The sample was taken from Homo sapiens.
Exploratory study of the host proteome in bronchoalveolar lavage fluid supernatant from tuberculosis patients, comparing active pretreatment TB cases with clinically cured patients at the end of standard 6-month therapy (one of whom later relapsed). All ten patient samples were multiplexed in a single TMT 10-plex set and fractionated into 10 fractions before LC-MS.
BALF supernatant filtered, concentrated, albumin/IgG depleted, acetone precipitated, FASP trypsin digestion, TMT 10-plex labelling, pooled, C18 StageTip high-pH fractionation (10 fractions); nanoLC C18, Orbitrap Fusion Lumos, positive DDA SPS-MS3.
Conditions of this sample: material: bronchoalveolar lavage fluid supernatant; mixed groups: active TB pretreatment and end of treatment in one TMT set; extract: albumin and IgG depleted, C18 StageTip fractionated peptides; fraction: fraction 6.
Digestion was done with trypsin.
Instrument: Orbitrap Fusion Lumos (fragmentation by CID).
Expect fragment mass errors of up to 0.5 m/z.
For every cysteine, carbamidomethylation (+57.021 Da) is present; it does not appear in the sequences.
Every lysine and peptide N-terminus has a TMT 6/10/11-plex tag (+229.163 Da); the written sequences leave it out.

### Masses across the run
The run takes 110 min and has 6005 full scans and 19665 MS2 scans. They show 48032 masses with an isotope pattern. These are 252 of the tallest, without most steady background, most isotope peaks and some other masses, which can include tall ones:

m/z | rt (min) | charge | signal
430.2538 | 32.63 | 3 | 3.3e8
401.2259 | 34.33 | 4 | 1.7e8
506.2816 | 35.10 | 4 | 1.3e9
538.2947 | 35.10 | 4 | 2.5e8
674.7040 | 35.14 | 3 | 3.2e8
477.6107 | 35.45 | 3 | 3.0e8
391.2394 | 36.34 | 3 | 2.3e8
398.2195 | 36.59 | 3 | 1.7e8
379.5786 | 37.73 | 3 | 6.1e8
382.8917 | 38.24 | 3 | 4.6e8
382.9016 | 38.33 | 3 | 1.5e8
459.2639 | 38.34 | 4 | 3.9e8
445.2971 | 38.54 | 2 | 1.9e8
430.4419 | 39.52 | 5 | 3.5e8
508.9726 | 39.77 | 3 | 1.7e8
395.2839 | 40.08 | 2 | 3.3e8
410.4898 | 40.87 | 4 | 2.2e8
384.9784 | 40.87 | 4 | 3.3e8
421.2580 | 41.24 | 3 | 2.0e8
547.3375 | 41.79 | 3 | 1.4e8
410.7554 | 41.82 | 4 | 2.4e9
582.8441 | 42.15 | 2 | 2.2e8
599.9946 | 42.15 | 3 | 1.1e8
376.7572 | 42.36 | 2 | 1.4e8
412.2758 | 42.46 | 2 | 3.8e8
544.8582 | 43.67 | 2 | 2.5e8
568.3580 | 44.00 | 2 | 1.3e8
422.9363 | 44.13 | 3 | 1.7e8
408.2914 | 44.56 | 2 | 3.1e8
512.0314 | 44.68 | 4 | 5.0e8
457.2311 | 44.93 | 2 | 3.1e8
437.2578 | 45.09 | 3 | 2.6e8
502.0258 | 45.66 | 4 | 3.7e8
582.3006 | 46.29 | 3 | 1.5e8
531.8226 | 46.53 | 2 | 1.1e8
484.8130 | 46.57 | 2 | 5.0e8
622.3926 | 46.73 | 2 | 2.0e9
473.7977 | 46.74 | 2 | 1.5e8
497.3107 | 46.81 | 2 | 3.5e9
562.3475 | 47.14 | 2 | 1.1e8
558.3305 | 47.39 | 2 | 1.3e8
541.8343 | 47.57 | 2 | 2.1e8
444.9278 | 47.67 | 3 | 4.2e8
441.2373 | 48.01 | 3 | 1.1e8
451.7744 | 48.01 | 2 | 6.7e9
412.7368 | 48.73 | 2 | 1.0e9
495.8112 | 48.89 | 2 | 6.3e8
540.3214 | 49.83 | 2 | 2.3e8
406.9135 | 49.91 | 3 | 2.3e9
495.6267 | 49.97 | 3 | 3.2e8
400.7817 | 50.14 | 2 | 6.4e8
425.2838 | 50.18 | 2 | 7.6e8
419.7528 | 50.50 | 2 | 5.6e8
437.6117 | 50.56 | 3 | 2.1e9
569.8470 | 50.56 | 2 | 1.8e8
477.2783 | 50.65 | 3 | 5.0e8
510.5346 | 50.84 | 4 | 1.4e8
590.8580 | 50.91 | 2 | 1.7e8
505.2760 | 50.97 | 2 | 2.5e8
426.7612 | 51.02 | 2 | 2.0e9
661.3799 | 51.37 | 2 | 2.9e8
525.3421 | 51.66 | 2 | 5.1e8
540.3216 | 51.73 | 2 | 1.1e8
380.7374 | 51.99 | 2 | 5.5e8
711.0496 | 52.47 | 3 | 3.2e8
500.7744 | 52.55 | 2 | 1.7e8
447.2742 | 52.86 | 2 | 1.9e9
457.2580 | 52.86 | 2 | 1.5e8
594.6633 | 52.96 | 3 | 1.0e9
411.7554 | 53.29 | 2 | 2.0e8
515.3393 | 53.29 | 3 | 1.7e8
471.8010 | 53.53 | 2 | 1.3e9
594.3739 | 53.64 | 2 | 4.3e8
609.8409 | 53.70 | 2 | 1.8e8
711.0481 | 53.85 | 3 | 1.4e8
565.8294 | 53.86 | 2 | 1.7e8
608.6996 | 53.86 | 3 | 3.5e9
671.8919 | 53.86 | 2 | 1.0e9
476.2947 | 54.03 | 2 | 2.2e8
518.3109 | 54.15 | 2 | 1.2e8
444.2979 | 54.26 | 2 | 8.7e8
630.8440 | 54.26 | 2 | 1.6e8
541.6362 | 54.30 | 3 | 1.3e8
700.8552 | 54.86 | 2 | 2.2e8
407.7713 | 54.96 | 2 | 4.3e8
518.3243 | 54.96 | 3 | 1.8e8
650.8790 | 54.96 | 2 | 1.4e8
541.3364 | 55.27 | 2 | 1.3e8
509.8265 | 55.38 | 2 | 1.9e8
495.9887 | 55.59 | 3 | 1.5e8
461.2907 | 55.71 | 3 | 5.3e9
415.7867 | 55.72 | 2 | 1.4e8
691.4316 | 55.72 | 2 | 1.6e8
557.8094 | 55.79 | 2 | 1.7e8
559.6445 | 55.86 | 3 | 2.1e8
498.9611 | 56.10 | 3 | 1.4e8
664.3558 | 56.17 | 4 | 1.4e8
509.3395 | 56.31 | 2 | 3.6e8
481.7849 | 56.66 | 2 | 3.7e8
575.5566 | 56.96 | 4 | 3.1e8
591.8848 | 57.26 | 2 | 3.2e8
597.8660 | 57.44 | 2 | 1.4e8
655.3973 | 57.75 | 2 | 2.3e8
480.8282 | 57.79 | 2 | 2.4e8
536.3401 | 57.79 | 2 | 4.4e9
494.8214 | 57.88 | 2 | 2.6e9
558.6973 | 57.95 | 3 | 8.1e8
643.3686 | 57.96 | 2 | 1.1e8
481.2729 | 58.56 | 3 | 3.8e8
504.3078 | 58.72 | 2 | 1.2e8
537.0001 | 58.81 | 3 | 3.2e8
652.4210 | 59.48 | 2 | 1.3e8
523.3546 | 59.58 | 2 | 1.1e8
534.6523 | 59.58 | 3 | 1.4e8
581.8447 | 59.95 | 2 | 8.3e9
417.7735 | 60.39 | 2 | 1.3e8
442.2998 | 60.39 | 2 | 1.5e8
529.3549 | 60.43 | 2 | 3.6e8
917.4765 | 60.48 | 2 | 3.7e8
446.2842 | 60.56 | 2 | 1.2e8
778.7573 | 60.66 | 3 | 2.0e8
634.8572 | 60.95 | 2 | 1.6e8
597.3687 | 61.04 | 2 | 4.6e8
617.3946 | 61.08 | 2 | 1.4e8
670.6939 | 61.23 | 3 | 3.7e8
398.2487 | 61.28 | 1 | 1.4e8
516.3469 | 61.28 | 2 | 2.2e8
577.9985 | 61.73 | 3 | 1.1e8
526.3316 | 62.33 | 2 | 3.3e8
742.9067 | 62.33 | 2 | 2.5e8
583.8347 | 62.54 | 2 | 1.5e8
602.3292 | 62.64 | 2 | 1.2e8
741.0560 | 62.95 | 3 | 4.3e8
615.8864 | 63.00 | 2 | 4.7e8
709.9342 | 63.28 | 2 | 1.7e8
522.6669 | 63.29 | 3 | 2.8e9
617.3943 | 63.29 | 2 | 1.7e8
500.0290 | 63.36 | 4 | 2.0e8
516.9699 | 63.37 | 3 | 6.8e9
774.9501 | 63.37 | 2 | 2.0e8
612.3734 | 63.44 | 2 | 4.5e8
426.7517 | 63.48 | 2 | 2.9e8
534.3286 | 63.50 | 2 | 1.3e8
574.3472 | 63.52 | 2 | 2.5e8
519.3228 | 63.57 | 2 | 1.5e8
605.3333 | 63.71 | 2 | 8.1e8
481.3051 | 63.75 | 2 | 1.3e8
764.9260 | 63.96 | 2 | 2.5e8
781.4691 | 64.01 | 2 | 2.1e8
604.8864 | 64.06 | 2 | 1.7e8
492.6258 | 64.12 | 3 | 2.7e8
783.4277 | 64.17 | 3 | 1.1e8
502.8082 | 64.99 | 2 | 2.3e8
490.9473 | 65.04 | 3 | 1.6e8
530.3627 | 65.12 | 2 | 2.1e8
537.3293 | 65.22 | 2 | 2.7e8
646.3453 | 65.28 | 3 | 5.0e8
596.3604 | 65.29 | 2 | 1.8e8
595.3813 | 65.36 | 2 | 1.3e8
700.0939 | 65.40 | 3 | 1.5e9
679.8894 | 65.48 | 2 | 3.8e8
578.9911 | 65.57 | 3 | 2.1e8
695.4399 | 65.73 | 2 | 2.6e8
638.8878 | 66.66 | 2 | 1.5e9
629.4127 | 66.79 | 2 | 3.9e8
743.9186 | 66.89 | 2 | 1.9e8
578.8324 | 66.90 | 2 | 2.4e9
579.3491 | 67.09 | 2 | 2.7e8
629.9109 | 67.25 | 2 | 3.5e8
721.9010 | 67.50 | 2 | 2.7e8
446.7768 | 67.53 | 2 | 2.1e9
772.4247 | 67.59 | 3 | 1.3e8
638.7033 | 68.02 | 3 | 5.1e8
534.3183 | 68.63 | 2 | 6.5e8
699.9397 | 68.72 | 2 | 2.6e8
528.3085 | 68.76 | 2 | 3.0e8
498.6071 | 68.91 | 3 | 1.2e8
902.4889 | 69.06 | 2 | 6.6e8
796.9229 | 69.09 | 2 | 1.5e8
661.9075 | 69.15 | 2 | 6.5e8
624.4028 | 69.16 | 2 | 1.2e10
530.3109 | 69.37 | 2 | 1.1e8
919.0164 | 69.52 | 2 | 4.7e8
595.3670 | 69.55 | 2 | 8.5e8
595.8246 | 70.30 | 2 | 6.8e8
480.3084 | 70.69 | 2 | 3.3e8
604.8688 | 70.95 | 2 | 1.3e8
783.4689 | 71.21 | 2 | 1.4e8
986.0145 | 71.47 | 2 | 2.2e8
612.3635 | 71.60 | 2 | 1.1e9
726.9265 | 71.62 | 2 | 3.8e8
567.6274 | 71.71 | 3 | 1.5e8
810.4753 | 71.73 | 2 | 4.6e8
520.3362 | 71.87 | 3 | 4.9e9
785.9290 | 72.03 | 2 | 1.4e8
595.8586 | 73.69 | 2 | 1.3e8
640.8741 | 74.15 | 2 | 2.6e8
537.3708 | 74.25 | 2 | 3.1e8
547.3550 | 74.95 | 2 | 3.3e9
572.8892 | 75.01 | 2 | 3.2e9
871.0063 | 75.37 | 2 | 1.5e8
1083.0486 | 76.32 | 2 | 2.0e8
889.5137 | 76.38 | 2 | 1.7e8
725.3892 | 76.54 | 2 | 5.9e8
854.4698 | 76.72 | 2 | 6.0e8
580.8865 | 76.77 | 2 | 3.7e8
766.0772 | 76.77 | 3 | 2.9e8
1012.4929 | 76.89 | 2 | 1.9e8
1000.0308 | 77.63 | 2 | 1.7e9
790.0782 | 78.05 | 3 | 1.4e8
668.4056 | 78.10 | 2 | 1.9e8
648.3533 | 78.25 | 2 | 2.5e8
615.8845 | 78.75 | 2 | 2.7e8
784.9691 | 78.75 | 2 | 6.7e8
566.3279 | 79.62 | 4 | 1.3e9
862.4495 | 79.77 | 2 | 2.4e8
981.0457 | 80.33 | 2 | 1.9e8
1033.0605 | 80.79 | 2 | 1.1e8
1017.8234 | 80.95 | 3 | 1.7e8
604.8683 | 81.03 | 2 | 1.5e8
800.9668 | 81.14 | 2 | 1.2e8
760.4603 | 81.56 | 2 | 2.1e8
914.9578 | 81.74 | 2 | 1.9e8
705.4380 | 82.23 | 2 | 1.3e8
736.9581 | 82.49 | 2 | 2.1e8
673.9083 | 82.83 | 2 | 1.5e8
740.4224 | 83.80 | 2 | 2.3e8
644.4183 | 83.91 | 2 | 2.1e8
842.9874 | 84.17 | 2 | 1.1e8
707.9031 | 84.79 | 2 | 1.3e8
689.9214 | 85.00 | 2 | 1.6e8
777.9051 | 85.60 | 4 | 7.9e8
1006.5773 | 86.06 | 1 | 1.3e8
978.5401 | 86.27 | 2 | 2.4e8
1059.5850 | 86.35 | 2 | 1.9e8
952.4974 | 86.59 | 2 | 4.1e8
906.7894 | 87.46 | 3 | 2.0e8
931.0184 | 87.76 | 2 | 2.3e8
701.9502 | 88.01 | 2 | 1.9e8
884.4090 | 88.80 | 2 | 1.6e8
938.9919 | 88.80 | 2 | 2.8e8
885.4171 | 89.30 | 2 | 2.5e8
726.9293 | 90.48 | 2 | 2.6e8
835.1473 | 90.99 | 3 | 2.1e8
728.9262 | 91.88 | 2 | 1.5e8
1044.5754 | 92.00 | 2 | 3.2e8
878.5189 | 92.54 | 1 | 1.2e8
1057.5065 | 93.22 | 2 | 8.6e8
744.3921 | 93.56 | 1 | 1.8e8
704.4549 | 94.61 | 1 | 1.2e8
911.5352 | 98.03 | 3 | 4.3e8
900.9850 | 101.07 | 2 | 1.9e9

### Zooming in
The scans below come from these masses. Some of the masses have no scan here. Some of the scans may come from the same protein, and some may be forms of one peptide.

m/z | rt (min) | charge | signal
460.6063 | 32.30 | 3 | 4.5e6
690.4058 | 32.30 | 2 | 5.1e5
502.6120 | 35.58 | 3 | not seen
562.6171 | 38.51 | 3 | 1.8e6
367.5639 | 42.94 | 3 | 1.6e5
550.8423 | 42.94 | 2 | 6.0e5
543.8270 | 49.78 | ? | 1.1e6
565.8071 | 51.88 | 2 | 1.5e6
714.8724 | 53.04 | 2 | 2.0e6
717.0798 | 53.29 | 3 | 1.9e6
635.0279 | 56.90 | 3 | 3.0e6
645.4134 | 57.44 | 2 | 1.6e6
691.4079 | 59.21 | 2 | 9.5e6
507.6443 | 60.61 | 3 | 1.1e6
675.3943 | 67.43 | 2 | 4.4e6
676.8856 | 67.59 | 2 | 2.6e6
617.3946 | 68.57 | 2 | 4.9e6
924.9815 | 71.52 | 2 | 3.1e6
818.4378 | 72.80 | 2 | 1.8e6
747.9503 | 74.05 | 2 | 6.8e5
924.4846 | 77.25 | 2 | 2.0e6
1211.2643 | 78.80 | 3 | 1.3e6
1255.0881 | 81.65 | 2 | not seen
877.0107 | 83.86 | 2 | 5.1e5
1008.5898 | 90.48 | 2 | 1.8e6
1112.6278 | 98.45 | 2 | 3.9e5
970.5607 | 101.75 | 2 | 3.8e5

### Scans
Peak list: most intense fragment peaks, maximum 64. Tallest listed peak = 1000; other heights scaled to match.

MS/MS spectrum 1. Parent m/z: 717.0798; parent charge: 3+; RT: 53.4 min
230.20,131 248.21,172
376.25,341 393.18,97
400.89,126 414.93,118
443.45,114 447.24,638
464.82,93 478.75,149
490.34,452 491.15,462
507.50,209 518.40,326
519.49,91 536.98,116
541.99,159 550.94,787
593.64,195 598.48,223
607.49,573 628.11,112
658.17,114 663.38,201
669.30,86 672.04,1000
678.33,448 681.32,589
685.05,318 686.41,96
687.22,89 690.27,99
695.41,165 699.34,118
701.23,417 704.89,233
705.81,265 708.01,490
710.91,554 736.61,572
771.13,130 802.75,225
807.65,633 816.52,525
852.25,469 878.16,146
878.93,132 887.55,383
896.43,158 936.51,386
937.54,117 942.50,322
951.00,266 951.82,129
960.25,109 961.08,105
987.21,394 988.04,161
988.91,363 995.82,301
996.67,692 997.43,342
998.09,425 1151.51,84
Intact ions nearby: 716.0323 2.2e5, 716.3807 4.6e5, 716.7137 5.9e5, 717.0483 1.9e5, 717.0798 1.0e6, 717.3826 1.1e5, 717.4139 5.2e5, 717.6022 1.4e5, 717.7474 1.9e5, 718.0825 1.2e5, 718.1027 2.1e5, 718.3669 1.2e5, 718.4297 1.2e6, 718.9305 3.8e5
Peak labels: 376.25 is y1 +K; 447.24 is y2 +A; 518.40 is y3 +A; 678.33 is y4 +C; 936.51 is y6 +EE; 414.93 is b3 2+ +KQL; 443.45 is b4 2+ +G; 478.75 is b5 2+ +A; 507.50 is b6 2+ +G; 550.94 is b7 2+ +S; 607.49 is b8 2+ +I; 672.04 is b9 2+ +E; 736.61 is b10 2+ +E; 816.52 is b11 2+ +C; 852.25 is b12 2+ +A; 887.55 is b13 2+ +A; 541.99 is b7-H2O 2+; 598.48 is b8-H2O 2+; 807.65 is y5 or b11-H2O 2+; 519.49 is y3 isotope; 937.54 is y6 isotope
Putative peptide: KQLGAGSIEECAAK
Assignment confidence: 0.99
Alternatives: none found
From: Plasminogen (PLG, P00747)

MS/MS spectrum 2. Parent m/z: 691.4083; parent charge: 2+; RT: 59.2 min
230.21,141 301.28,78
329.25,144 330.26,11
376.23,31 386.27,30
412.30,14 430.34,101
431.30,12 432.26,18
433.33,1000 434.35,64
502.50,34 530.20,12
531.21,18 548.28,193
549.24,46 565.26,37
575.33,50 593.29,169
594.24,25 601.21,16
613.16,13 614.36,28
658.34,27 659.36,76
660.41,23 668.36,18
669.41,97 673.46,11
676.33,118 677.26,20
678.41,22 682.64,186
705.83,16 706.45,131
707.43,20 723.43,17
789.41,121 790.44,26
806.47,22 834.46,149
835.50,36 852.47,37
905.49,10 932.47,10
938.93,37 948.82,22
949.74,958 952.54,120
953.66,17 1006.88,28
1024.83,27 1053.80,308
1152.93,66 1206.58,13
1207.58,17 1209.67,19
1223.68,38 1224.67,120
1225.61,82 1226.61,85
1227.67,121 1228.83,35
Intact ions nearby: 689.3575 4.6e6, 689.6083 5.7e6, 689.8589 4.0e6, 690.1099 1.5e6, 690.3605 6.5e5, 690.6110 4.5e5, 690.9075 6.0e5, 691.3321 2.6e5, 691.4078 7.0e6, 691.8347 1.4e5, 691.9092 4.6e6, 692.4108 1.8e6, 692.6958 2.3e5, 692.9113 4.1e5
Peak labels: 376.23 is y1 +K; 433.33 is y2 +G; 548.28 is y3 +N[+0.9840]; 676.33 is y4 +Q; 789.41 is y5 +L; 952.54 is y6 +Y; 1053.80 is y7 +T; 329.25 is b1 +V; 430.34 is b2 +T; 593.29 is b3 +Y; 706.45 is b4 +L; 834.46 is b5 +Q; 658.34 is y4-H2O; 659.36 is y4-NH3; 412.30 is b2-H2O; 575.33 is b3-H2O; 301.28 is a1; 565.26 is a3; 678.41 is a4; 806.47 is a5; 682.64 is precursor-H2O 2+; 431.30 is b2 isotope; 434.35 is y2 isotope; 549.24 is y3 isotope; 594.24 is b3 isotope; 660.41 is y4-NH3 isotope; 677.26 is y4 isotope; 707.43 is b4 isotope; 790.44 is y5 isotope; 835.50 is b5 isotope; 953.66 is y6 isotope
Putative peptide: VTYLQN[+0.9840]GK
Assignment confidence: 0.99
Alternatives: none found
From: Low affinity immunoglobulin gamma Fc region receptor III-A (FCGR3A, P08637) (or a close relative)

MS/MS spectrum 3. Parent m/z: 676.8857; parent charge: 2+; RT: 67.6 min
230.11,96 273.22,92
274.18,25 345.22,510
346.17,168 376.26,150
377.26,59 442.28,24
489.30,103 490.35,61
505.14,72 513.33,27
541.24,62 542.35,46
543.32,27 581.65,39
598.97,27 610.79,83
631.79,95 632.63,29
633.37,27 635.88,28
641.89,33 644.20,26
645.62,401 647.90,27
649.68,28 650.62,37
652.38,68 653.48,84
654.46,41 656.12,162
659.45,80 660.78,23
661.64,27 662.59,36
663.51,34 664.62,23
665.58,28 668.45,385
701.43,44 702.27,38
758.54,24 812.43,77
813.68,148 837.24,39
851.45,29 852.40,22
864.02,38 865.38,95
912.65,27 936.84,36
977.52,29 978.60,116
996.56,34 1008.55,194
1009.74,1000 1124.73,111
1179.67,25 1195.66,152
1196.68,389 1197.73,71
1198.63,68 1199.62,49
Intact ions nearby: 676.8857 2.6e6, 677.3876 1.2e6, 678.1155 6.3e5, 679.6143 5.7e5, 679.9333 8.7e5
Peak labels: 376.26 is y1 +K; 489.30 is y2 +L; 652.38 is y3 +Y; 812.43 is y4 +C; 1008.55 is y6 +PV; 345.22 is b1 +D; 442.28 is b2 +P; 541.24 is b3 +V; 701.43 is b4 +C; 977.52 is b6 +YL; 513.33 is a3
Putative peptide: DPVCYLK
Assignment confidence: 0.99
Alternatives: none found
From: Macrophage colony-stimulating factor 1 (CSF1, P09603)

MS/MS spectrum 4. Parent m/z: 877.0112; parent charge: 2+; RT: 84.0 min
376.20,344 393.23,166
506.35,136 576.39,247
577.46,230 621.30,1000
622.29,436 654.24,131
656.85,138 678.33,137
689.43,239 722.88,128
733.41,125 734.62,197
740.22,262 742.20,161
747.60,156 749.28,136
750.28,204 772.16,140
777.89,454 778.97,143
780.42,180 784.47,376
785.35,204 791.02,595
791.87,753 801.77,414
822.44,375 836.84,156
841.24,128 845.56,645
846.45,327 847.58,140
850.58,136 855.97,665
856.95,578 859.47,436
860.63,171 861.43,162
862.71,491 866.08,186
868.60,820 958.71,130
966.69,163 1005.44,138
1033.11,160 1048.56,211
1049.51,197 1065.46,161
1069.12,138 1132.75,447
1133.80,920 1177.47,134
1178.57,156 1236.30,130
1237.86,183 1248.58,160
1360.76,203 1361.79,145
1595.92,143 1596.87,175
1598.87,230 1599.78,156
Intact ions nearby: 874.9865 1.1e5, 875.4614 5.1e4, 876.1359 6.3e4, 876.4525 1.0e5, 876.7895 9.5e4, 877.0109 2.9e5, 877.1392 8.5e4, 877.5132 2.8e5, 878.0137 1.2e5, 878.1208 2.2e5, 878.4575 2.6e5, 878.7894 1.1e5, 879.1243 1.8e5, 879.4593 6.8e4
Peak labels: 376.20 is y1 +K; 576.39 is y3 +TV; 689.43 is y4 +L; 1132.75 is y9; 1360.76 is y11 +LD; 393.23 is b1 +Y; 506.35 is b2 +L; 621.30 is b3 +D; 678.33 is b4 +G; 749.28 is b5 +A; 1177.47 is b9; 622.29 is b3 isotope; 1361.79 is y11 isotope
Putative peptide: YLDGAESVLTVK
Assignment confidence: 0.99
Alternatives: none found
From: Adhesion G protein-coupled receptor F5 (ADGRF5, Q8IZF2)

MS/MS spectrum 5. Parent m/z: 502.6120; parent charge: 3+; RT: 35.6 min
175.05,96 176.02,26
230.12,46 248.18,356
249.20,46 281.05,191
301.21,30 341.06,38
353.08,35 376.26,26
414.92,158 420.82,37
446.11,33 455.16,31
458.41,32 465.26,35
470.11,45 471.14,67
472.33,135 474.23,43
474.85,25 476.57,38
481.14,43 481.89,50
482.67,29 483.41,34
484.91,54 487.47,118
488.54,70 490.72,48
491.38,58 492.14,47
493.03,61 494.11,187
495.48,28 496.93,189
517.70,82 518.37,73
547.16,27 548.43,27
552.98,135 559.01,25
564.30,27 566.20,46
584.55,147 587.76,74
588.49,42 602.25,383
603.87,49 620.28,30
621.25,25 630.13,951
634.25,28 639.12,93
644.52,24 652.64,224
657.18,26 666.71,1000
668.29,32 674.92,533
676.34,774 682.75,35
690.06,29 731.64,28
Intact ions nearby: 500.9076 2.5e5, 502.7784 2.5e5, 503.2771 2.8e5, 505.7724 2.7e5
Peak labels: none
Putative peptide: no peptide assigned

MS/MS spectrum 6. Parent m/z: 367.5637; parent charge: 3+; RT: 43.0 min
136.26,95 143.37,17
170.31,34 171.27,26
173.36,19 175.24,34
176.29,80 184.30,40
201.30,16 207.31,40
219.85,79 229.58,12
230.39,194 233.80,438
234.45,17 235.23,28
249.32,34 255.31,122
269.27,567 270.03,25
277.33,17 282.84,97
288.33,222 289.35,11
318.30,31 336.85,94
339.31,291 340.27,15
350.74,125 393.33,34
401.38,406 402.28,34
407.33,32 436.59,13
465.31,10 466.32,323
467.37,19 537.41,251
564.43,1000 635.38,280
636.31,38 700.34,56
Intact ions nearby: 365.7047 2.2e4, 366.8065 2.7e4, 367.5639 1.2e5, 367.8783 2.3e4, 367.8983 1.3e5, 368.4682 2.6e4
Peak labels: 175.24 is y1 +R; 288.33 is y2 +I; 401.38 is y3 +I; 564.43 is y4 +Y; 282.84 is y4 2+; 635.38 is y5 +A; 318.30 is y5 2+; 184.30 is b1 2+ +H; 466.32 is b2 +V; 233.80 is b2 2+; 537.41 is b3 +A; 269.27 is b3 2+; 700.34 is b4 +Y; 350.74 is b4 2+; 407.33 is b5 2+ +I; 339.31 is a1; 136.26 is immonium Y; 402.28 is y3 isotope; 467.37 is b2 isotope; 636.31 is y5 isotope
Putative peptide: HVAYIIR
Assignment confidence: 0.99
Alternatives: none found
From: Lipocalin-1 (LCN1, P31025) (or a close relative)

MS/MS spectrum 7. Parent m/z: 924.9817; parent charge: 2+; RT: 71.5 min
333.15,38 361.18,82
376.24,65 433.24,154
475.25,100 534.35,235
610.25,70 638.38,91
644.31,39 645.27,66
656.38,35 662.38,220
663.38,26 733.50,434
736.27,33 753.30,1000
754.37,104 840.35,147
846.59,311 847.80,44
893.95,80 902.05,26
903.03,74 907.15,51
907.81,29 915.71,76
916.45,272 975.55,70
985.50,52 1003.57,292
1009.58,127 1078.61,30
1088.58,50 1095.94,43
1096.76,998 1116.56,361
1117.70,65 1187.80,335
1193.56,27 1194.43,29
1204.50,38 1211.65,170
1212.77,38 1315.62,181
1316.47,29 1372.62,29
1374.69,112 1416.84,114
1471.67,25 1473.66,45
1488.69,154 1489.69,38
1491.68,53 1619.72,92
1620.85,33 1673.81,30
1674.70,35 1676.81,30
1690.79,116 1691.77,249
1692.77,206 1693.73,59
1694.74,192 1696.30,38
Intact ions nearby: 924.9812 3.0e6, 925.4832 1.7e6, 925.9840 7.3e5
Peak labels: 376.24 is y1 +K; 433.24 is y2 +G; 534.35 is y3 +T; 662.38 is y4 +Q; 733.50 is y5 +A; 846.59 is y6 +L; 1009.58 is y7 +Y; 1096.76 is y8 +S; 1211.65 is y9 +D; 1374.69 is y10 +Y; 1488.69 is y11 +N; 361.18 is b1 +M; 475.25 is b2 +N; 638.38 is b3 +Y; 753.30 is b4 +D; 840.35 is b5 +S; 1003.57 is b6 +Y; 1116.56 is b7 +L; 1315.62 is b9 +AQ; 1416.84 is b10 +T; 1473.66 is b11 +G; 644.31 is y4-H2O; 1078.61 is y8-H2O; 1193.56 is y9-H2O; 1471.67 is y11-NH3; 736.27 is b4-NH3; 985.50 is b6-H2O; 333.15 is a1; 610.25 is a3; 1088.58 is a7; 663.38 is y4 isotope; 754.37 is b4 isotope; 1117.70 is b7 isotope; 1212.77 is y9 isotope; 1316.47 is b9 isotope; 1489.69 is y11 isotope
Putative peptide: MNYDSYLAQTGK
Assignment confidence: 0.99
Alternatives: none found
From: Prominin-1 (PROM1, O43490)

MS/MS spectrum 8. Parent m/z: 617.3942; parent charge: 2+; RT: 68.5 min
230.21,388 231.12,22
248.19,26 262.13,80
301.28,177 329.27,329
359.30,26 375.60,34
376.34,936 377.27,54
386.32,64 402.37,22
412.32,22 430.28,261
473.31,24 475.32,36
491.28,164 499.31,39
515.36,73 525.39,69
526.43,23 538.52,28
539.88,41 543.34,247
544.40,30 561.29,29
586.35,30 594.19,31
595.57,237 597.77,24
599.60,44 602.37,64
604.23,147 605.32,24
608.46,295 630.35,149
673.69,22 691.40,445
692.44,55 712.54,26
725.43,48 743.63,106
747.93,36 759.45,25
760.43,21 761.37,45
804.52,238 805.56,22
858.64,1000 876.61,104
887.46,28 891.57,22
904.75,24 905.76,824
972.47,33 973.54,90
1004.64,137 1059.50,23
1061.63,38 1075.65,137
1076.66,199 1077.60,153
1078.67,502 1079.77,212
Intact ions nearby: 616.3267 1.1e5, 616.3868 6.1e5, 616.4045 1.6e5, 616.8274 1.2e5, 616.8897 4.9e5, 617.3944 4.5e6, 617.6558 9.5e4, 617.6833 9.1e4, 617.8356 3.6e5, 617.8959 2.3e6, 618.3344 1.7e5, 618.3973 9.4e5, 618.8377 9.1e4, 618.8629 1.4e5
Peak labels: 376.34 is y1 +K; 491.28 is y2 +D; 691.40 is y4 +TV; 804.52 is y5 +L; 905.76 is y6 +T; 329.27 is b1 +V; 430.28 is b2 +T; 543.34 is b3 +L; 743.63 is b5 +TV; 858.64 is b6 +D; 359.30 is y1-NH3; 473.31 is y2-H2O; 412.32 is b2-H2O; 525.39 is b3-H2O; 725.43 is b5-H2O; 301.28 is a1; 402.37 is a2; 515.36 is a3; 608.46 is precursor-H2O 2+; 377.27 is y1 isotope; 526.43 is b3-H2O isotope; 544.40 is b3 isotope; 692.44 is y4 isotope; 805.56 is y5 isotope
Putative peptide: VTLTVDK
Assignment confidence: 0.60
Alternatives: none found

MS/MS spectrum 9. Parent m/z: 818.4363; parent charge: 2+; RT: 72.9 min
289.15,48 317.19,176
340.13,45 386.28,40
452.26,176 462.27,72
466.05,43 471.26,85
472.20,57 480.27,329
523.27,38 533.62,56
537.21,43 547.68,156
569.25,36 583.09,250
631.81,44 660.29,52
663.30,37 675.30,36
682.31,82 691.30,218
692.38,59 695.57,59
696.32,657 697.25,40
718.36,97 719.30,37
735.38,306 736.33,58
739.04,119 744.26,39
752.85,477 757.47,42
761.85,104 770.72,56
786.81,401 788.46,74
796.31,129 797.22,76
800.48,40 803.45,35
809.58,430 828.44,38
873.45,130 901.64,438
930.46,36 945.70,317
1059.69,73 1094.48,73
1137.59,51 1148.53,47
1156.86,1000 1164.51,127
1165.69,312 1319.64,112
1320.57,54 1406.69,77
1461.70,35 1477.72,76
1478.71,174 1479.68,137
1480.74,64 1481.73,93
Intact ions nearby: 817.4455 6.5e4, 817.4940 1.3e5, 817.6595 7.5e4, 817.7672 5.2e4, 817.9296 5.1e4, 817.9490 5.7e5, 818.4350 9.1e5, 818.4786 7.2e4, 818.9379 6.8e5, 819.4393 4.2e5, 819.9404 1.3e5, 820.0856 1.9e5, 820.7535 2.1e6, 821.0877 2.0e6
Peak labels: 537.21 is y5; 735.38 is y7 +PT; 945.70 is y9 +PL; 1059.69 is y10 +N; 1156.86 is y11 +P; 1319.64 is y12 +Y; 660.29 is y12 2+; 317.19 is b1 +S; 691.30 is b4 +YPN; 788.46 is b5 +P; 901.64 is b6 +L; 1461.70 is b12; 718.36 is y7-NH3; 289.15 is a1; 452.26 is a2; 663.30 is a4; 873.45 is a6; 480.27 is y4 or b2; 809.58 is precursor-H2O 2+; 692.38 is b4 isotope; 719.30 is y7-NH3 isotope; 736.33 is y7 isotope; 1320.57 is y12 isotope
Putative peptide: SYPNPLPTGFTGR
Assignment confidence: 0.99
Alternatives: none found
From: Mucin-4 (MUC4, Q99102)

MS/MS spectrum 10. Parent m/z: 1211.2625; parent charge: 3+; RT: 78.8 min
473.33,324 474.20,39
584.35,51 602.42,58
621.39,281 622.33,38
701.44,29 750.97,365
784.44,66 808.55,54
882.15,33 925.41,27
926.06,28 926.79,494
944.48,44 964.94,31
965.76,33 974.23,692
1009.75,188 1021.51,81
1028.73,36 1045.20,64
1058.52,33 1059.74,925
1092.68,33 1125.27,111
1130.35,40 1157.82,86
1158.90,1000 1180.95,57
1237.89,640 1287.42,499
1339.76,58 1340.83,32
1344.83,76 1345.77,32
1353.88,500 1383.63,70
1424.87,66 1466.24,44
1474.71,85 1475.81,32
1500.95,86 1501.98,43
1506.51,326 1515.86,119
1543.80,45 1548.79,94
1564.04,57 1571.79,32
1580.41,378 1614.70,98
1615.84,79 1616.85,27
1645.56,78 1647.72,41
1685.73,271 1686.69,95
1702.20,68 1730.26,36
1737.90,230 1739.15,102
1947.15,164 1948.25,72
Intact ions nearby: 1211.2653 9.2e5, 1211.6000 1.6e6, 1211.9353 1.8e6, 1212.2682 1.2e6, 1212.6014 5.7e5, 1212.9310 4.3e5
Peak labels: 473.33 is y2 +PK; 602.42 is y3 +E; 701.44 is y4 +V; 926.79 is y6 +PQ; 1500.95 is y9 +CGK; 882.15 is y11 2+ +FD; 1947.15 is y13 +PS; 974.23 is y13 2+; 1009.75 is y14 2+ +A; 1045.20 is y15 2+ +A; 1125.27 is y16 2+ +C; 1237.89 is y18 2+ +PQ; 1287.42 is y19 2+ +V; 1424.87 is y21 2+ +CD; 1506.51 is y22 2+ +Y; 1564.04 is y23 2+ +D; 1645.56 is y24 2+ +Y; 621.39 is b3 +LYD; 784.44 is b4 +Y; 944.48 is b5 +C; 1059.74 is b6 +D; 1158.90 is b7 +V; 1383.63 is b9 +PQ; 1543.80 is b10 +C; 1614.70 is b11 +A; 1685.73 is b12 +A; 1353.88 is b19 2+; 1466.24 is b21 2+ +PQ; 1580.41 is b23 2+ +VE; 584.35 is y3-H2O; 1515.86 is b22 2+ or a10; 474.20 is y2 isotope; 622.33 is b3 isotope; 1501.98 is y9 isotope; 1686.69 is b12 isotope; 1948.25 is y13 isotope
Putative peptide: LYDYCDVPQCAAPSFDCGKPQVEPK
Assignment confidence: 0.99
Alternatives: none found
From: Plasminogen (PLG, P00747)

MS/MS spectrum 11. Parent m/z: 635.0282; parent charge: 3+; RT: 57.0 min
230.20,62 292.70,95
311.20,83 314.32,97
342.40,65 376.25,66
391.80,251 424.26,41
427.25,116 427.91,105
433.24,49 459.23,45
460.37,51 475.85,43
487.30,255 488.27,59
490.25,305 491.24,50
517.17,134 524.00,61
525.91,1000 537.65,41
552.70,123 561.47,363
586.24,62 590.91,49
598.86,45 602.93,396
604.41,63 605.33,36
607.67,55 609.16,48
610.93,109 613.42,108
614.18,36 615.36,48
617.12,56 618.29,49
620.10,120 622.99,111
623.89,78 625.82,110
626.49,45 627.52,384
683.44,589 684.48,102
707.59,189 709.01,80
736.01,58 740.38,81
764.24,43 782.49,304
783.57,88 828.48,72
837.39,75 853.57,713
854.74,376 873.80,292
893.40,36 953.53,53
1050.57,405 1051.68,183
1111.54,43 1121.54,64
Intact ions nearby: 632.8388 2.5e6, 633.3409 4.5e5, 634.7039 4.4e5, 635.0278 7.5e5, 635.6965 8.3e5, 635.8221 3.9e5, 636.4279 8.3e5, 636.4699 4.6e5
Peak labels: 376.25 is y4; 433.24 is y5 +G; 490.25 is y6 +G; 314.32 is y7 2+ +H; 740.38 is y8 +I; 427.91 is y9 2+ +N; 953.53 is y10 +V; 1050.57 is y11 +P; 525.91 is y11 2+; 1121.54 is y12 +A; 561.47 is y12 2+; 610.93 is y13 2+ +V; 709.01 is y15 2+ +PV; 487.30 is b3 +ASV; 292.70 is b4 2+ +P; 683.44 is b5 +V; 782.49 is b6 +V; 391.80 is b6 2+; 853.57 is b7 +A; 707.59 is b12 2+; 736.01 is b13 2+ +G; 837.39 is y9-NH3; 488.27 is b3 isotope; 491.24 is y6 isotope; 684.48 is b5 isotope; 783.57 is b6 isotope; 854.74 is b7 isotope; 1051.68 is y11 isotope
Putative peptide: ASVPVVAPVNIHGGGGSR
Assignment confidence: 0.99
Alternatives: none found
From: Contactin-6 (CNTN6, Q9UQ52)

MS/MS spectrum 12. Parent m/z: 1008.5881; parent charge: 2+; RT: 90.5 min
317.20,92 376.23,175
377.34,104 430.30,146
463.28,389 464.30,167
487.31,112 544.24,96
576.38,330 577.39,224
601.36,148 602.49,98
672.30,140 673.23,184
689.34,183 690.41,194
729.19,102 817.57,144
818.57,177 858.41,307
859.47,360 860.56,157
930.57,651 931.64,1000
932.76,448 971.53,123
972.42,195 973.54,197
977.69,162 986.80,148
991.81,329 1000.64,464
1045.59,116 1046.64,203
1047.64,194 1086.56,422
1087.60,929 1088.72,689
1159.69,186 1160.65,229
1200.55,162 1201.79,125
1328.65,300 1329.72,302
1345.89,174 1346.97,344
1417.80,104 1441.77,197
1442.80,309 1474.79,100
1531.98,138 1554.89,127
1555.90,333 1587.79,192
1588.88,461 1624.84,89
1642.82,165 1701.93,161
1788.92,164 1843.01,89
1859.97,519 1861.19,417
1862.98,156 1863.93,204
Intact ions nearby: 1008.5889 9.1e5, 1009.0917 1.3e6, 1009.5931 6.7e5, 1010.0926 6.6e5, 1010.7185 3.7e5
Peak labels: 376.23 is y1 +K; 463.28 is y2 +S; 576.38 is y3 +L; 689.34 is y4 +I; 817.57 is y5 +Q; 930.57 is y6 +L; 1045.59 is y7 +D; 317.20 is b1 +S; 430.30 is b2 +I; 487.31 is b3 +G; 544.24 is b4 +G; 601.36 is b5 +G; 672.30 is b6 +A; 858.41 is b8 +GE; 971.53 is b9 +I; 1086.56 is b10 +D; 464.30 is y2 isotope
Putative peptide: SIGGGAGEIDLQILSK
Assignment confidence: 0.99
Alternatives: none found
From: Histamine N-methyltransferase (HNMT, P50135)

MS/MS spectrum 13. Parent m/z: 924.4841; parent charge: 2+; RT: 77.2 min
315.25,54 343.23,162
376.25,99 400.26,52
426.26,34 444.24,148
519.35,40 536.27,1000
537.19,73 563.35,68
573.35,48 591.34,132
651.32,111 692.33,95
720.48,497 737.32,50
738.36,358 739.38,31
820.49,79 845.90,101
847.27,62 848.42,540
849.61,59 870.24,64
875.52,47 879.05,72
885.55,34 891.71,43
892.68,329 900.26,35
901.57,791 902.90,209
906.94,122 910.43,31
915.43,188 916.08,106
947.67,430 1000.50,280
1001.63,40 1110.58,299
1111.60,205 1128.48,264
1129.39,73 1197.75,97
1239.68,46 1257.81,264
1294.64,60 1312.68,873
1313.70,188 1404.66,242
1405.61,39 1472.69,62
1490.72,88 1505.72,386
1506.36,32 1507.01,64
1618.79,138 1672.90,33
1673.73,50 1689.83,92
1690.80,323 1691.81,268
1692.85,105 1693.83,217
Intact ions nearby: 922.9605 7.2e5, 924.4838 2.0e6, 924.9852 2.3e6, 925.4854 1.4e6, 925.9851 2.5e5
Peak labels: 376.25 is y1 +K; 536.27 is y2 +C; 651.32 is y3 +D; 738.36 is y4 +S; 901.57 is y5 +Y; 1000.50 is y6 +V; 1128.48 is y7 +Q; 1404.66 is y9 +FE; 1505.72 is y10 +T; 343.23 is b1 +L; 444.24 is b2 +T; 591.34 is b3 +F; 720.48 is b4 +E; 848.42 is b5 +Q; 947.67 is b6 +V; 1110.58 is b7 +Y; 1197.75 is b8 +S; 1312.68 is b9 +D; 1472.69 is b10 +C; 519.35 is y2-NH3; 1239.68 is y8-H2O; 426.26 is b2-H2O; 573.35 is b3-H2O; 1294.64 is b9-H2O; 315.25 is a1; 563.35 is a3; 692.33 is a4; 820.49 is a5; 915.43 is precursor-H2O 2+; 537.19 is y2 isotope; 739.38 is y4 isotope; 849.61 is b5 isotope; 1001.63 is y6 isotope; 1111.60 is b7 isotope; 1129.39 is y7 isotope; 1313.70 is b9 isotope; 1405.61 is y9 isotope
Putative peptide: LTFEQVYSDCK
Assignment confidence: 0.99
Alternatives: none found
From: Prominin-1 (PROM1, O43490)

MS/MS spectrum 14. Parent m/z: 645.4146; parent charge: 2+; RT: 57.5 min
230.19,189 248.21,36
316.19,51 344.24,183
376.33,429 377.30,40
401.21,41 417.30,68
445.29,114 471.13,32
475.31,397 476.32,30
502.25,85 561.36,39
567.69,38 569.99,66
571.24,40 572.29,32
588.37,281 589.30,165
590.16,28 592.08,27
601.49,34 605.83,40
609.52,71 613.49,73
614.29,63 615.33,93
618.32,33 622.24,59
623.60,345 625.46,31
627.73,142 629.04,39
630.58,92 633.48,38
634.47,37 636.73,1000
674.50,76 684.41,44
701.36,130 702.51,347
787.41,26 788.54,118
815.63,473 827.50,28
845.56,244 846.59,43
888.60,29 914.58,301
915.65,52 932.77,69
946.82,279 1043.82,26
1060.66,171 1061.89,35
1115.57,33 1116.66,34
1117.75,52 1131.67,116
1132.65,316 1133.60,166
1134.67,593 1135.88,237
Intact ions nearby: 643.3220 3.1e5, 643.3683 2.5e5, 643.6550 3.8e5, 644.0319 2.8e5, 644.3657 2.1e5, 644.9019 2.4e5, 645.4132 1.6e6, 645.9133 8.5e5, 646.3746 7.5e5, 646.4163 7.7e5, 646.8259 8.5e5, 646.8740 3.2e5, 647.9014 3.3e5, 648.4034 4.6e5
Peak labels: 376.33 is y1 +K; 475.31 is y2 +V; 588.37 is y3 +I; 701.36 is y4 +L; 788.54 is y5 +S; 845.56 is y6 +G; 946.82 is y7 +T; 344.24 is b1 +N; 445.29 is b2 +T; 502.25 is b3 +G; 702.51 is b5 +SL; 815.63 is b6 +I; 914.58 is b7 +V; 827.50 is y6-H2O; 684.41 is b5-H2O; 316.19 is a1; 417.30 is a2; 561.36 is a4; 636.73 is precursor-H2O 2+; 377.30 is y1 isotope; 476.32 is y2 isotope; 846.59 is y6 isotope; 915.65 is b7 isotope
Putative peptide: NTGSLIVK
Assignment confidence: 0.99
Alternatives: none found
From: Contactin-6 (CNTN6, Q9UQ52)

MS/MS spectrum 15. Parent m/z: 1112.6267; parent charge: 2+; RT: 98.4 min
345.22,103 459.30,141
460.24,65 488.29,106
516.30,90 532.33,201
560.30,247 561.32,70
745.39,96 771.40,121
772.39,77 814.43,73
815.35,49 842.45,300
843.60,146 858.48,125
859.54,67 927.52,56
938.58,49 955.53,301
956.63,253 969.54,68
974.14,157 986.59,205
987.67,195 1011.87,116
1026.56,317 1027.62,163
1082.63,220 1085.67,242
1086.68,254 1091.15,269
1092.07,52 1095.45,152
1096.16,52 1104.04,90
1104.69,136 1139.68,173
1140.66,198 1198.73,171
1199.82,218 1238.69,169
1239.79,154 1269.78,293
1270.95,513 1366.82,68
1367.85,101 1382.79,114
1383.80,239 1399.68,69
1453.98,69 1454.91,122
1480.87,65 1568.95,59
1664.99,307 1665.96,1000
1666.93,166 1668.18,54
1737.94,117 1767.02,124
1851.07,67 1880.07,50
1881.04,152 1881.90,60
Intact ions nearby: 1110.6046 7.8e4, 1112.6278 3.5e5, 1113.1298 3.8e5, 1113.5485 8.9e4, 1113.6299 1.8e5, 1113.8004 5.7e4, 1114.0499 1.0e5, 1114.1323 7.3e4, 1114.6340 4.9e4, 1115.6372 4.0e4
Peak labels: 488.29 is y4; 745.39 is y6 +QE; 858.48 is y7 +L; 986.59 is y8 +Q; 1085.67 is y9 +V; 1198.73 is y10 +I; 1269.78 is y11 +A; 1382.79 is y12 +I; 1453.98 is y13 +A; 1664.99 is y15 +PN; 1880.07 is y17 +NT; 345.22 is b1 +D; 459.30 is b2 +N; 560.30 is b3 +T; 771.40 is b5 +PN; 842.45 is b6 +A; 955.53 is b7 +I; 1026.56 is b8 +A; 1139.68 is b9 +I; 1238.69 is b10 +V; 1366.82 is b11 +Q; 969.54 is y8-NH3; 938.58 is b7-NH3; 532.33 is a3; 814.43 is a6; 927.52 is a7; 561.32 is b3 isotope; 772.39 is b5 isotope; 843.60 is b6 isotope; 859.54 is y7 isotope; 1027.62 is b8 isotope; 1239.79 is b10 isotope
Putative peptide: DNTPNAIAIVQLQELSLR
Assignment confidence: 0.99
Alternatives: none found
From: Macrophage colony-stimulating factor 1 (CSF1, P09603)

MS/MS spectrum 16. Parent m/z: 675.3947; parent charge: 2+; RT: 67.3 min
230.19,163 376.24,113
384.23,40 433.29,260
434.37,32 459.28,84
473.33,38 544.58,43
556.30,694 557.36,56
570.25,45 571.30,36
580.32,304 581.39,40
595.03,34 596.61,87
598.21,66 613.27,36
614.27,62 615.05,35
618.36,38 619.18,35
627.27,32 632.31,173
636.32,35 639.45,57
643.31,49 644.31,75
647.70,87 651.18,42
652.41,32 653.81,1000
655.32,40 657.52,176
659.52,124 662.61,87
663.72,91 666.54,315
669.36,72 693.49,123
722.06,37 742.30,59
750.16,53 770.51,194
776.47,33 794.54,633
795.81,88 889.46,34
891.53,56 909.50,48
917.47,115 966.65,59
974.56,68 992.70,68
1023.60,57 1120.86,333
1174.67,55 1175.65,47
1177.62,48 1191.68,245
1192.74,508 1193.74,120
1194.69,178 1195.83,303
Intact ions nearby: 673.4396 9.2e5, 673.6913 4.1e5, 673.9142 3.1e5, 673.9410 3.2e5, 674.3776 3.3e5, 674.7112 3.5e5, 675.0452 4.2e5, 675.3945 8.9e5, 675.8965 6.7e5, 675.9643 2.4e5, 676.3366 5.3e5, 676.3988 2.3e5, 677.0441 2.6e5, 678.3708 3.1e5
Peak labels: 376.24 is y1 +K; 433.29 is y2 +G; 580.32 is y3 +F; 693.49 is y4 +I; 794.54 is y5 +T; 909.50 is y6 +D; 966.65 is y7 +G; 1023.60 is y8 +G; 384.23 is b2 +PG; 556.30 is b4 +GD; 657.52 is b5 +T; 770.51 is b6 +I; 917.47 is b7 +F; 974.56 is b8 +G; 776.47 is y5-H2O; 891.53 is y6-H2O; 639.45 is b5-H2O; 889.46 is a7; 666.54 is precursor-H2O 2+; 434.37 is y2 isotope; 557.36 is b4 isotope; 581.39 is y3 isotope
Putative peptide: PGGDTIFGK
Assignment confidence: 0.99
Alternatives: none found
From: Adenosine 5'-monophosphoramidase HINT1 (HINT1, P49773)

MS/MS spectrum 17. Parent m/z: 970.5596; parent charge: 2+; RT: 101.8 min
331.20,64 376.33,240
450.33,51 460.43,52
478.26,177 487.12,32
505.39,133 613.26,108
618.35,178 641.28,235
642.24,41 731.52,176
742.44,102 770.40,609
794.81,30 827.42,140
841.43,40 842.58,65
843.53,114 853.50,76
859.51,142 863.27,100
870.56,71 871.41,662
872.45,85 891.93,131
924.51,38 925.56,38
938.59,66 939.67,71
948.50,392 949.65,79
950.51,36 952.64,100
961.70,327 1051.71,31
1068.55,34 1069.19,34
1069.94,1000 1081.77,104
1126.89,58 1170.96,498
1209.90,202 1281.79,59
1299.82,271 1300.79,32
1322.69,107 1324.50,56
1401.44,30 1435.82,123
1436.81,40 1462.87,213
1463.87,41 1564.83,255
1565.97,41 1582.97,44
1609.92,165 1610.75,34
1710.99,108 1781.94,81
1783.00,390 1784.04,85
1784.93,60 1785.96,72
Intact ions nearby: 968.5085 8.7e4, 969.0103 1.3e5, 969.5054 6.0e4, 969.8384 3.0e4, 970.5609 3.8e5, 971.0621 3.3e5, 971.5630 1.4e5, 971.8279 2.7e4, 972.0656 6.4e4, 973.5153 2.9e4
Peak labels: 376.33 is y1 +K; 505.39 is y2 +E; 618.35 is y3 +L; 731.52 is y4 +L; 859.51 is y5 +Q; 487.12 is y6 2+ +L; 1069.94 is y7 +P; 1170.96 is y8 +T; 1299.82 is y9 +E; 1462.87 is y10 +Y; 1609.92 is y11 +F; 331.20 is b1 +T; 478.26 is b2 +F; 641.28 is b3 +Y; 770.40 is b4 +E; 871.41 is b5 +T; 1081.77 is b7 +PL; 1322.69 is b9 +QL; 1435.82 is b10 +L; 1564.83 is b11 +E; 842.58 is y5-NH3; 1051.71 is y7-H2O; 1281.79 is y9-H2O; 460.43 is b2-H2O; 853.50 is b5-H2O; 450.33 is a2; 613.26 is a3; 742.44 is a4; 843.53 is a5; 961.70 is precursor-H2O 2+; 642.24 is b3 isotope; 872.45 is b5 isotope; 1300.79 is y9 isotope; 1436.81 is b10 isotope; 1463.87 is y10 isotope; 1565.97 is b11 isotope; 1610.75 is y11 isotope
Putative peptide: TFYETPLQLLEK
Assignment confidence: 0.99
Alternatives: none found
From: Macrophage colony-stimulating factor 1 (CSF1, P09603)

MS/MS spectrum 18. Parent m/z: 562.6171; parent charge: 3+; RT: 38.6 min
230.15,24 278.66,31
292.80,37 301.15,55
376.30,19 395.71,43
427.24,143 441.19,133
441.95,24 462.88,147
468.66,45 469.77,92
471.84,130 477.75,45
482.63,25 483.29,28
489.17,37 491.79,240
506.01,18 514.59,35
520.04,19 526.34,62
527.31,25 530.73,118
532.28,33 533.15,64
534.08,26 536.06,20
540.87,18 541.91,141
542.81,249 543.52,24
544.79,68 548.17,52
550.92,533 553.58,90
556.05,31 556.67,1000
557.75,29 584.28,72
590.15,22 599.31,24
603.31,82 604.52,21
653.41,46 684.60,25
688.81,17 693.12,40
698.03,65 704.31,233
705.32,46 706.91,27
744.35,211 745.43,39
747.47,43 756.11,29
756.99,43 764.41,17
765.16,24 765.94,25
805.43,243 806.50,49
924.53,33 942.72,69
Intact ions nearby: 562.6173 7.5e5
Peak labels: 489.17 is y4; 603.31 is y5 +N; 704.31 is y6 +T; 805.43 is y7 +T; 471.84 is y8 2+ +H; 301.15 is b1 +A; 584.28 is b3 +PW; 744.35 is b4 +C; 441.19 is b5 2+ +H; 491.79 is b6 2+ +T; 599.31 is b8 2+ +TN; 706.91 is b10 2+ +SQ; 462.88 is y11 3+ or y8-H2O 2+; 556.67 is precursor-H2O 3+; 705.32 is y6 isotope; 745.43 is b4 isotope; 806.50 is y7 isotope
Putative peptide: APWCHTTNSQVR
Assignment confidence: 0.99
Alternatives: none found
From: Plasminogen (PLG, P00747)

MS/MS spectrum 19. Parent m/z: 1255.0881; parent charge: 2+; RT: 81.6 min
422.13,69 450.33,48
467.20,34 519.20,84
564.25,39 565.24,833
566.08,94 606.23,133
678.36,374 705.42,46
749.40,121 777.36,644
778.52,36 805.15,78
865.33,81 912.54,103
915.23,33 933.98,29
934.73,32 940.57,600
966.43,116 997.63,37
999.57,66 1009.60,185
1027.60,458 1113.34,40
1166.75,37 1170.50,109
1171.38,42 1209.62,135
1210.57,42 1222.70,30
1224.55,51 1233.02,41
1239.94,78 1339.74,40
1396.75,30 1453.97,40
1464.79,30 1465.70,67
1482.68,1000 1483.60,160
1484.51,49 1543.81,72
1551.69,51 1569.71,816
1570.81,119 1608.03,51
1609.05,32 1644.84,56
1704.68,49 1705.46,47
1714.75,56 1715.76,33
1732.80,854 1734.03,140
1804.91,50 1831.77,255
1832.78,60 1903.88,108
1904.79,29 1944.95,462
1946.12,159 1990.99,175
Peak labels: 422.13 is y3 +CSR; 519.20 is y4 +P; 606.23 is y5 +S; 705.42 is y6 +V; 865.33 is y7 +C; 966.43 is y8 +T; 1113.34 is y9 +F; 1170.50 is y10 +G; 1482.68 is y13 +PQS; 1569.71 is y14 +S; 1732.80 is y15 +Y; 1831.77 is y16 +V; 1944.95 is y17 +L; 450.33 is b2 +GY; 565.24 is b3 +D; 678.36 is b4 +L; 777.36 is b5 +V; 940.57 is b6 +Y; 1027.60 is b7 +S; 1339.74 is b10 +PQS; 1396.75 is b11 +G; 1543.81 is b12 +F; 1644.84 is b13 +T; 1804.91 is b14 +C; 1903.88 is b15 +V; 1990.99 is b16 +S; 1464.79 is y13-H2O; 1465.70 is y13-NH3; 1551.69 is y14-H2O; 1714.75 is y15-H2O; 1009.60 is b7-H2O; 749.40 is a5; 912.54 is a6; 999.57 is a7; 1224.55 is a9; 566.08 is b3 isotope; 778.52 is b5 isotope; 1171.38 is y10 isotope; 1483.60 is y13 isotope; 1570.81 is y14 isotope; 1832.78 is y16 isotope; 1904.79 is b15 isotope; 1946.12 is y17 isotope
Putative peptide: GYDLVYSPQSGFTCVSPCSR
Assignment confidence: 0.99
Alternatives: none found
From: Mucin-4 (MUC4, Q99102)

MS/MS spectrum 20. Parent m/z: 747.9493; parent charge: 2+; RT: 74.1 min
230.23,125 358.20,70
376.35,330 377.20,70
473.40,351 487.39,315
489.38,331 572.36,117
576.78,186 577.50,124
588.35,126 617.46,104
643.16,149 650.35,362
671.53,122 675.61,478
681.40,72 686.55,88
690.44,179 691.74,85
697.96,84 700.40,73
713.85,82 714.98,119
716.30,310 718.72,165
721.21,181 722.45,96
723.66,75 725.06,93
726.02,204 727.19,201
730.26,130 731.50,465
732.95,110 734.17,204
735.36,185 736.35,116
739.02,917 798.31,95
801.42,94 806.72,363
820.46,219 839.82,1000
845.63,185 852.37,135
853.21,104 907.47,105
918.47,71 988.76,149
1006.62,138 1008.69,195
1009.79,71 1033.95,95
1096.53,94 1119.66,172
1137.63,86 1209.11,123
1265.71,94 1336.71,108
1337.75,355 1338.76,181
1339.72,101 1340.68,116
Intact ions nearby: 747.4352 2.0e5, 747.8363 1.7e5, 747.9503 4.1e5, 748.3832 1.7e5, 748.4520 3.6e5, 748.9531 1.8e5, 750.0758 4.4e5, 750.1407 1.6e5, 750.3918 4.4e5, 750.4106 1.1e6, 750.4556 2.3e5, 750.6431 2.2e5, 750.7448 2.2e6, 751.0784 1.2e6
Peak labels: 376.35 is y1 +K; 489.38 is y2 +L; 588.35 is y3 +V; 675.61 is y4 +S; 845.63 is y6 +VA; 1008.69 is y7 +Y; 1137.63 is y8 +E; 358.20 is b2 +GA; 487.39 is b3 +E; 650.35 is b4 +Y; 820.46 is b6 +VA; 907.47 is b7 +S; 1006.62 is b8 +V; 1119.66 is b9 +L; 731.50 is b5-H2O; 739.02 is precursor-H2O 2+; 377.20 is y1 isotope; 1009.79 is y7 isotope
Putative peptide: GAEYVASVLK
Assignment confidence: 0.98
Alternatives: none found
From: Scinderin (SCIN, Q9Y6U3)

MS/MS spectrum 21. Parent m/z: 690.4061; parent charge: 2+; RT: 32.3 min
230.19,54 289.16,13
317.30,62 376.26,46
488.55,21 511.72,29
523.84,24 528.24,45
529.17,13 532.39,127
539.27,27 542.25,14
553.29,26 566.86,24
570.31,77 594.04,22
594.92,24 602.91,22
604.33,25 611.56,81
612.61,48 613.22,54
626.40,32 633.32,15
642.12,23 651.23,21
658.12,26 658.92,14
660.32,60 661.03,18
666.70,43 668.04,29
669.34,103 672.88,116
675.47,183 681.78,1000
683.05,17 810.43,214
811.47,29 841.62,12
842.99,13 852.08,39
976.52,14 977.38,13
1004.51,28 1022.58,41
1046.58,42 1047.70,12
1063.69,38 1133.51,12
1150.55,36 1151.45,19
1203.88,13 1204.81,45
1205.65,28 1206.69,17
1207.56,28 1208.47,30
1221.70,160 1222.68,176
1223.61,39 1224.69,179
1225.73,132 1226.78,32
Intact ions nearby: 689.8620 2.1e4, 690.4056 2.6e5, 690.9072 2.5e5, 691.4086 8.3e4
Peak labels: 376.26 is y1 +K; 539.27 is y2 +Y; 626.40 is y3 +S; 810.43 is y5 +PS; 1063.69 is y7 +PR; 532.39 is y7 2+; 317.30 is b1 +S; 570.31 is b3 +PR; 1004.51 is b7; 1046.58 is y7-NH3; 553.29 is b3-NH3; 681.78 is precursor-H2O 2+; 811.47 is y5 isotope; 1047.70 is y7-NH3 isotope
Putative peptide: SPRPSSYK
Assignment confidence: 0.95
Alternatives: none found
From: Plasminogen (PLG, P00747)

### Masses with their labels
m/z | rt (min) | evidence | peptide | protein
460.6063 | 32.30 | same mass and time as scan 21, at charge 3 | SPRPSSYK | PLG
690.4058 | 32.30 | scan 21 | SPRPSSYK | PLG
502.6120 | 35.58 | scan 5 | unknown | -
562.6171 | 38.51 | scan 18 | APWCHTTNSQVR | PLG
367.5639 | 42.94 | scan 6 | HVAYIIR | LCN1 (or a close relative)
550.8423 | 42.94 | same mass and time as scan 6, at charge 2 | HVAYIIR | LCN1 (or a close relative)
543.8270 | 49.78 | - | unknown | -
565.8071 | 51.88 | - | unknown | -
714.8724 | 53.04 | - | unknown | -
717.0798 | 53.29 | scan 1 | KQLGAGSIEECAAK | PLG
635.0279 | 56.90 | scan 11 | ASVPVVAPVNIHGGGGSR | CNTN6
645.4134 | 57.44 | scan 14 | NTGSLIVK | CNTN6
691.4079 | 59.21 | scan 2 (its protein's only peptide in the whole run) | VTYLQN[+0.9840]GK | FCGR3A (or a close relative) (rests on one peptide)
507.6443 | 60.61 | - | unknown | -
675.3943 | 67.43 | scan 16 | PGGDTIFGK | HINT1
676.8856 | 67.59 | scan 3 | DPVCYLK | CSF1
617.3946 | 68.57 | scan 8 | VTLTVDK (uncertain) | -
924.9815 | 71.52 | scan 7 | MNYDSYLAQTGK | PROM1
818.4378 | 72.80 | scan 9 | SYPNPLPTGFTGR | MUC4
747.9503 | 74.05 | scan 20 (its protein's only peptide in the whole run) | GAEYVASVLK | SCIN (rests on one peptide)
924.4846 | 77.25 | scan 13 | LTFEQVYSDCK | PROM1
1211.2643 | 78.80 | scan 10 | LYDYCDVPQCAAPSFDCGKPQVEPK | PLG
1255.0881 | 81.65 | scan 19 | GYDLVYSPQSGFTCVSPCSR | MUC4
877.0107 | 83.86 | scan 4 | YLDGAESVLTVK | ADGRF5
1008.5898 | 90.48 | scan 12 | SIGGGAGEIDLQILSK | HNMT
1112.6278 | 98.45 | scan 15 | DNTPNAIAIVQLQELSLR | CSF1
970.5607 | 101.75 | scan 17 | TFYETPLQLLEK | CSF1

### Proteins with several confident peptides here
- Scans 1, 10, 18 and 21: 4 peptides of Plasminogen (PLG, P00747). These scans cover residues 39-52, 332-343, 551-575 and 627-634 of its 810 residues.
- Scans 3, 15 and 17: 3 peptides of Macrophage colony-stimulating factor 1 (CSF1, P09603). These scans cover residues 77-83, 101-118 and 137-148 of its 554 residues.
- Scans 7 and 13: 2 peptides of Prominin-1 (PROM1, O43490). These scans cover residues 554-564 and 629-640 of its 865 residues.
- Scans 9 and 19: 2 peptides of Mucin-4 (MUC4, Q99102). These scans cover residues 4377-4389 and 5307-5326 of its 5412 residues.
- Scans 11 and 14: 2 peptides of Contactin-6 (CNTN6, Q9UQ52). These scans cover residues 490-497 and 697-714 of its 1028 residues.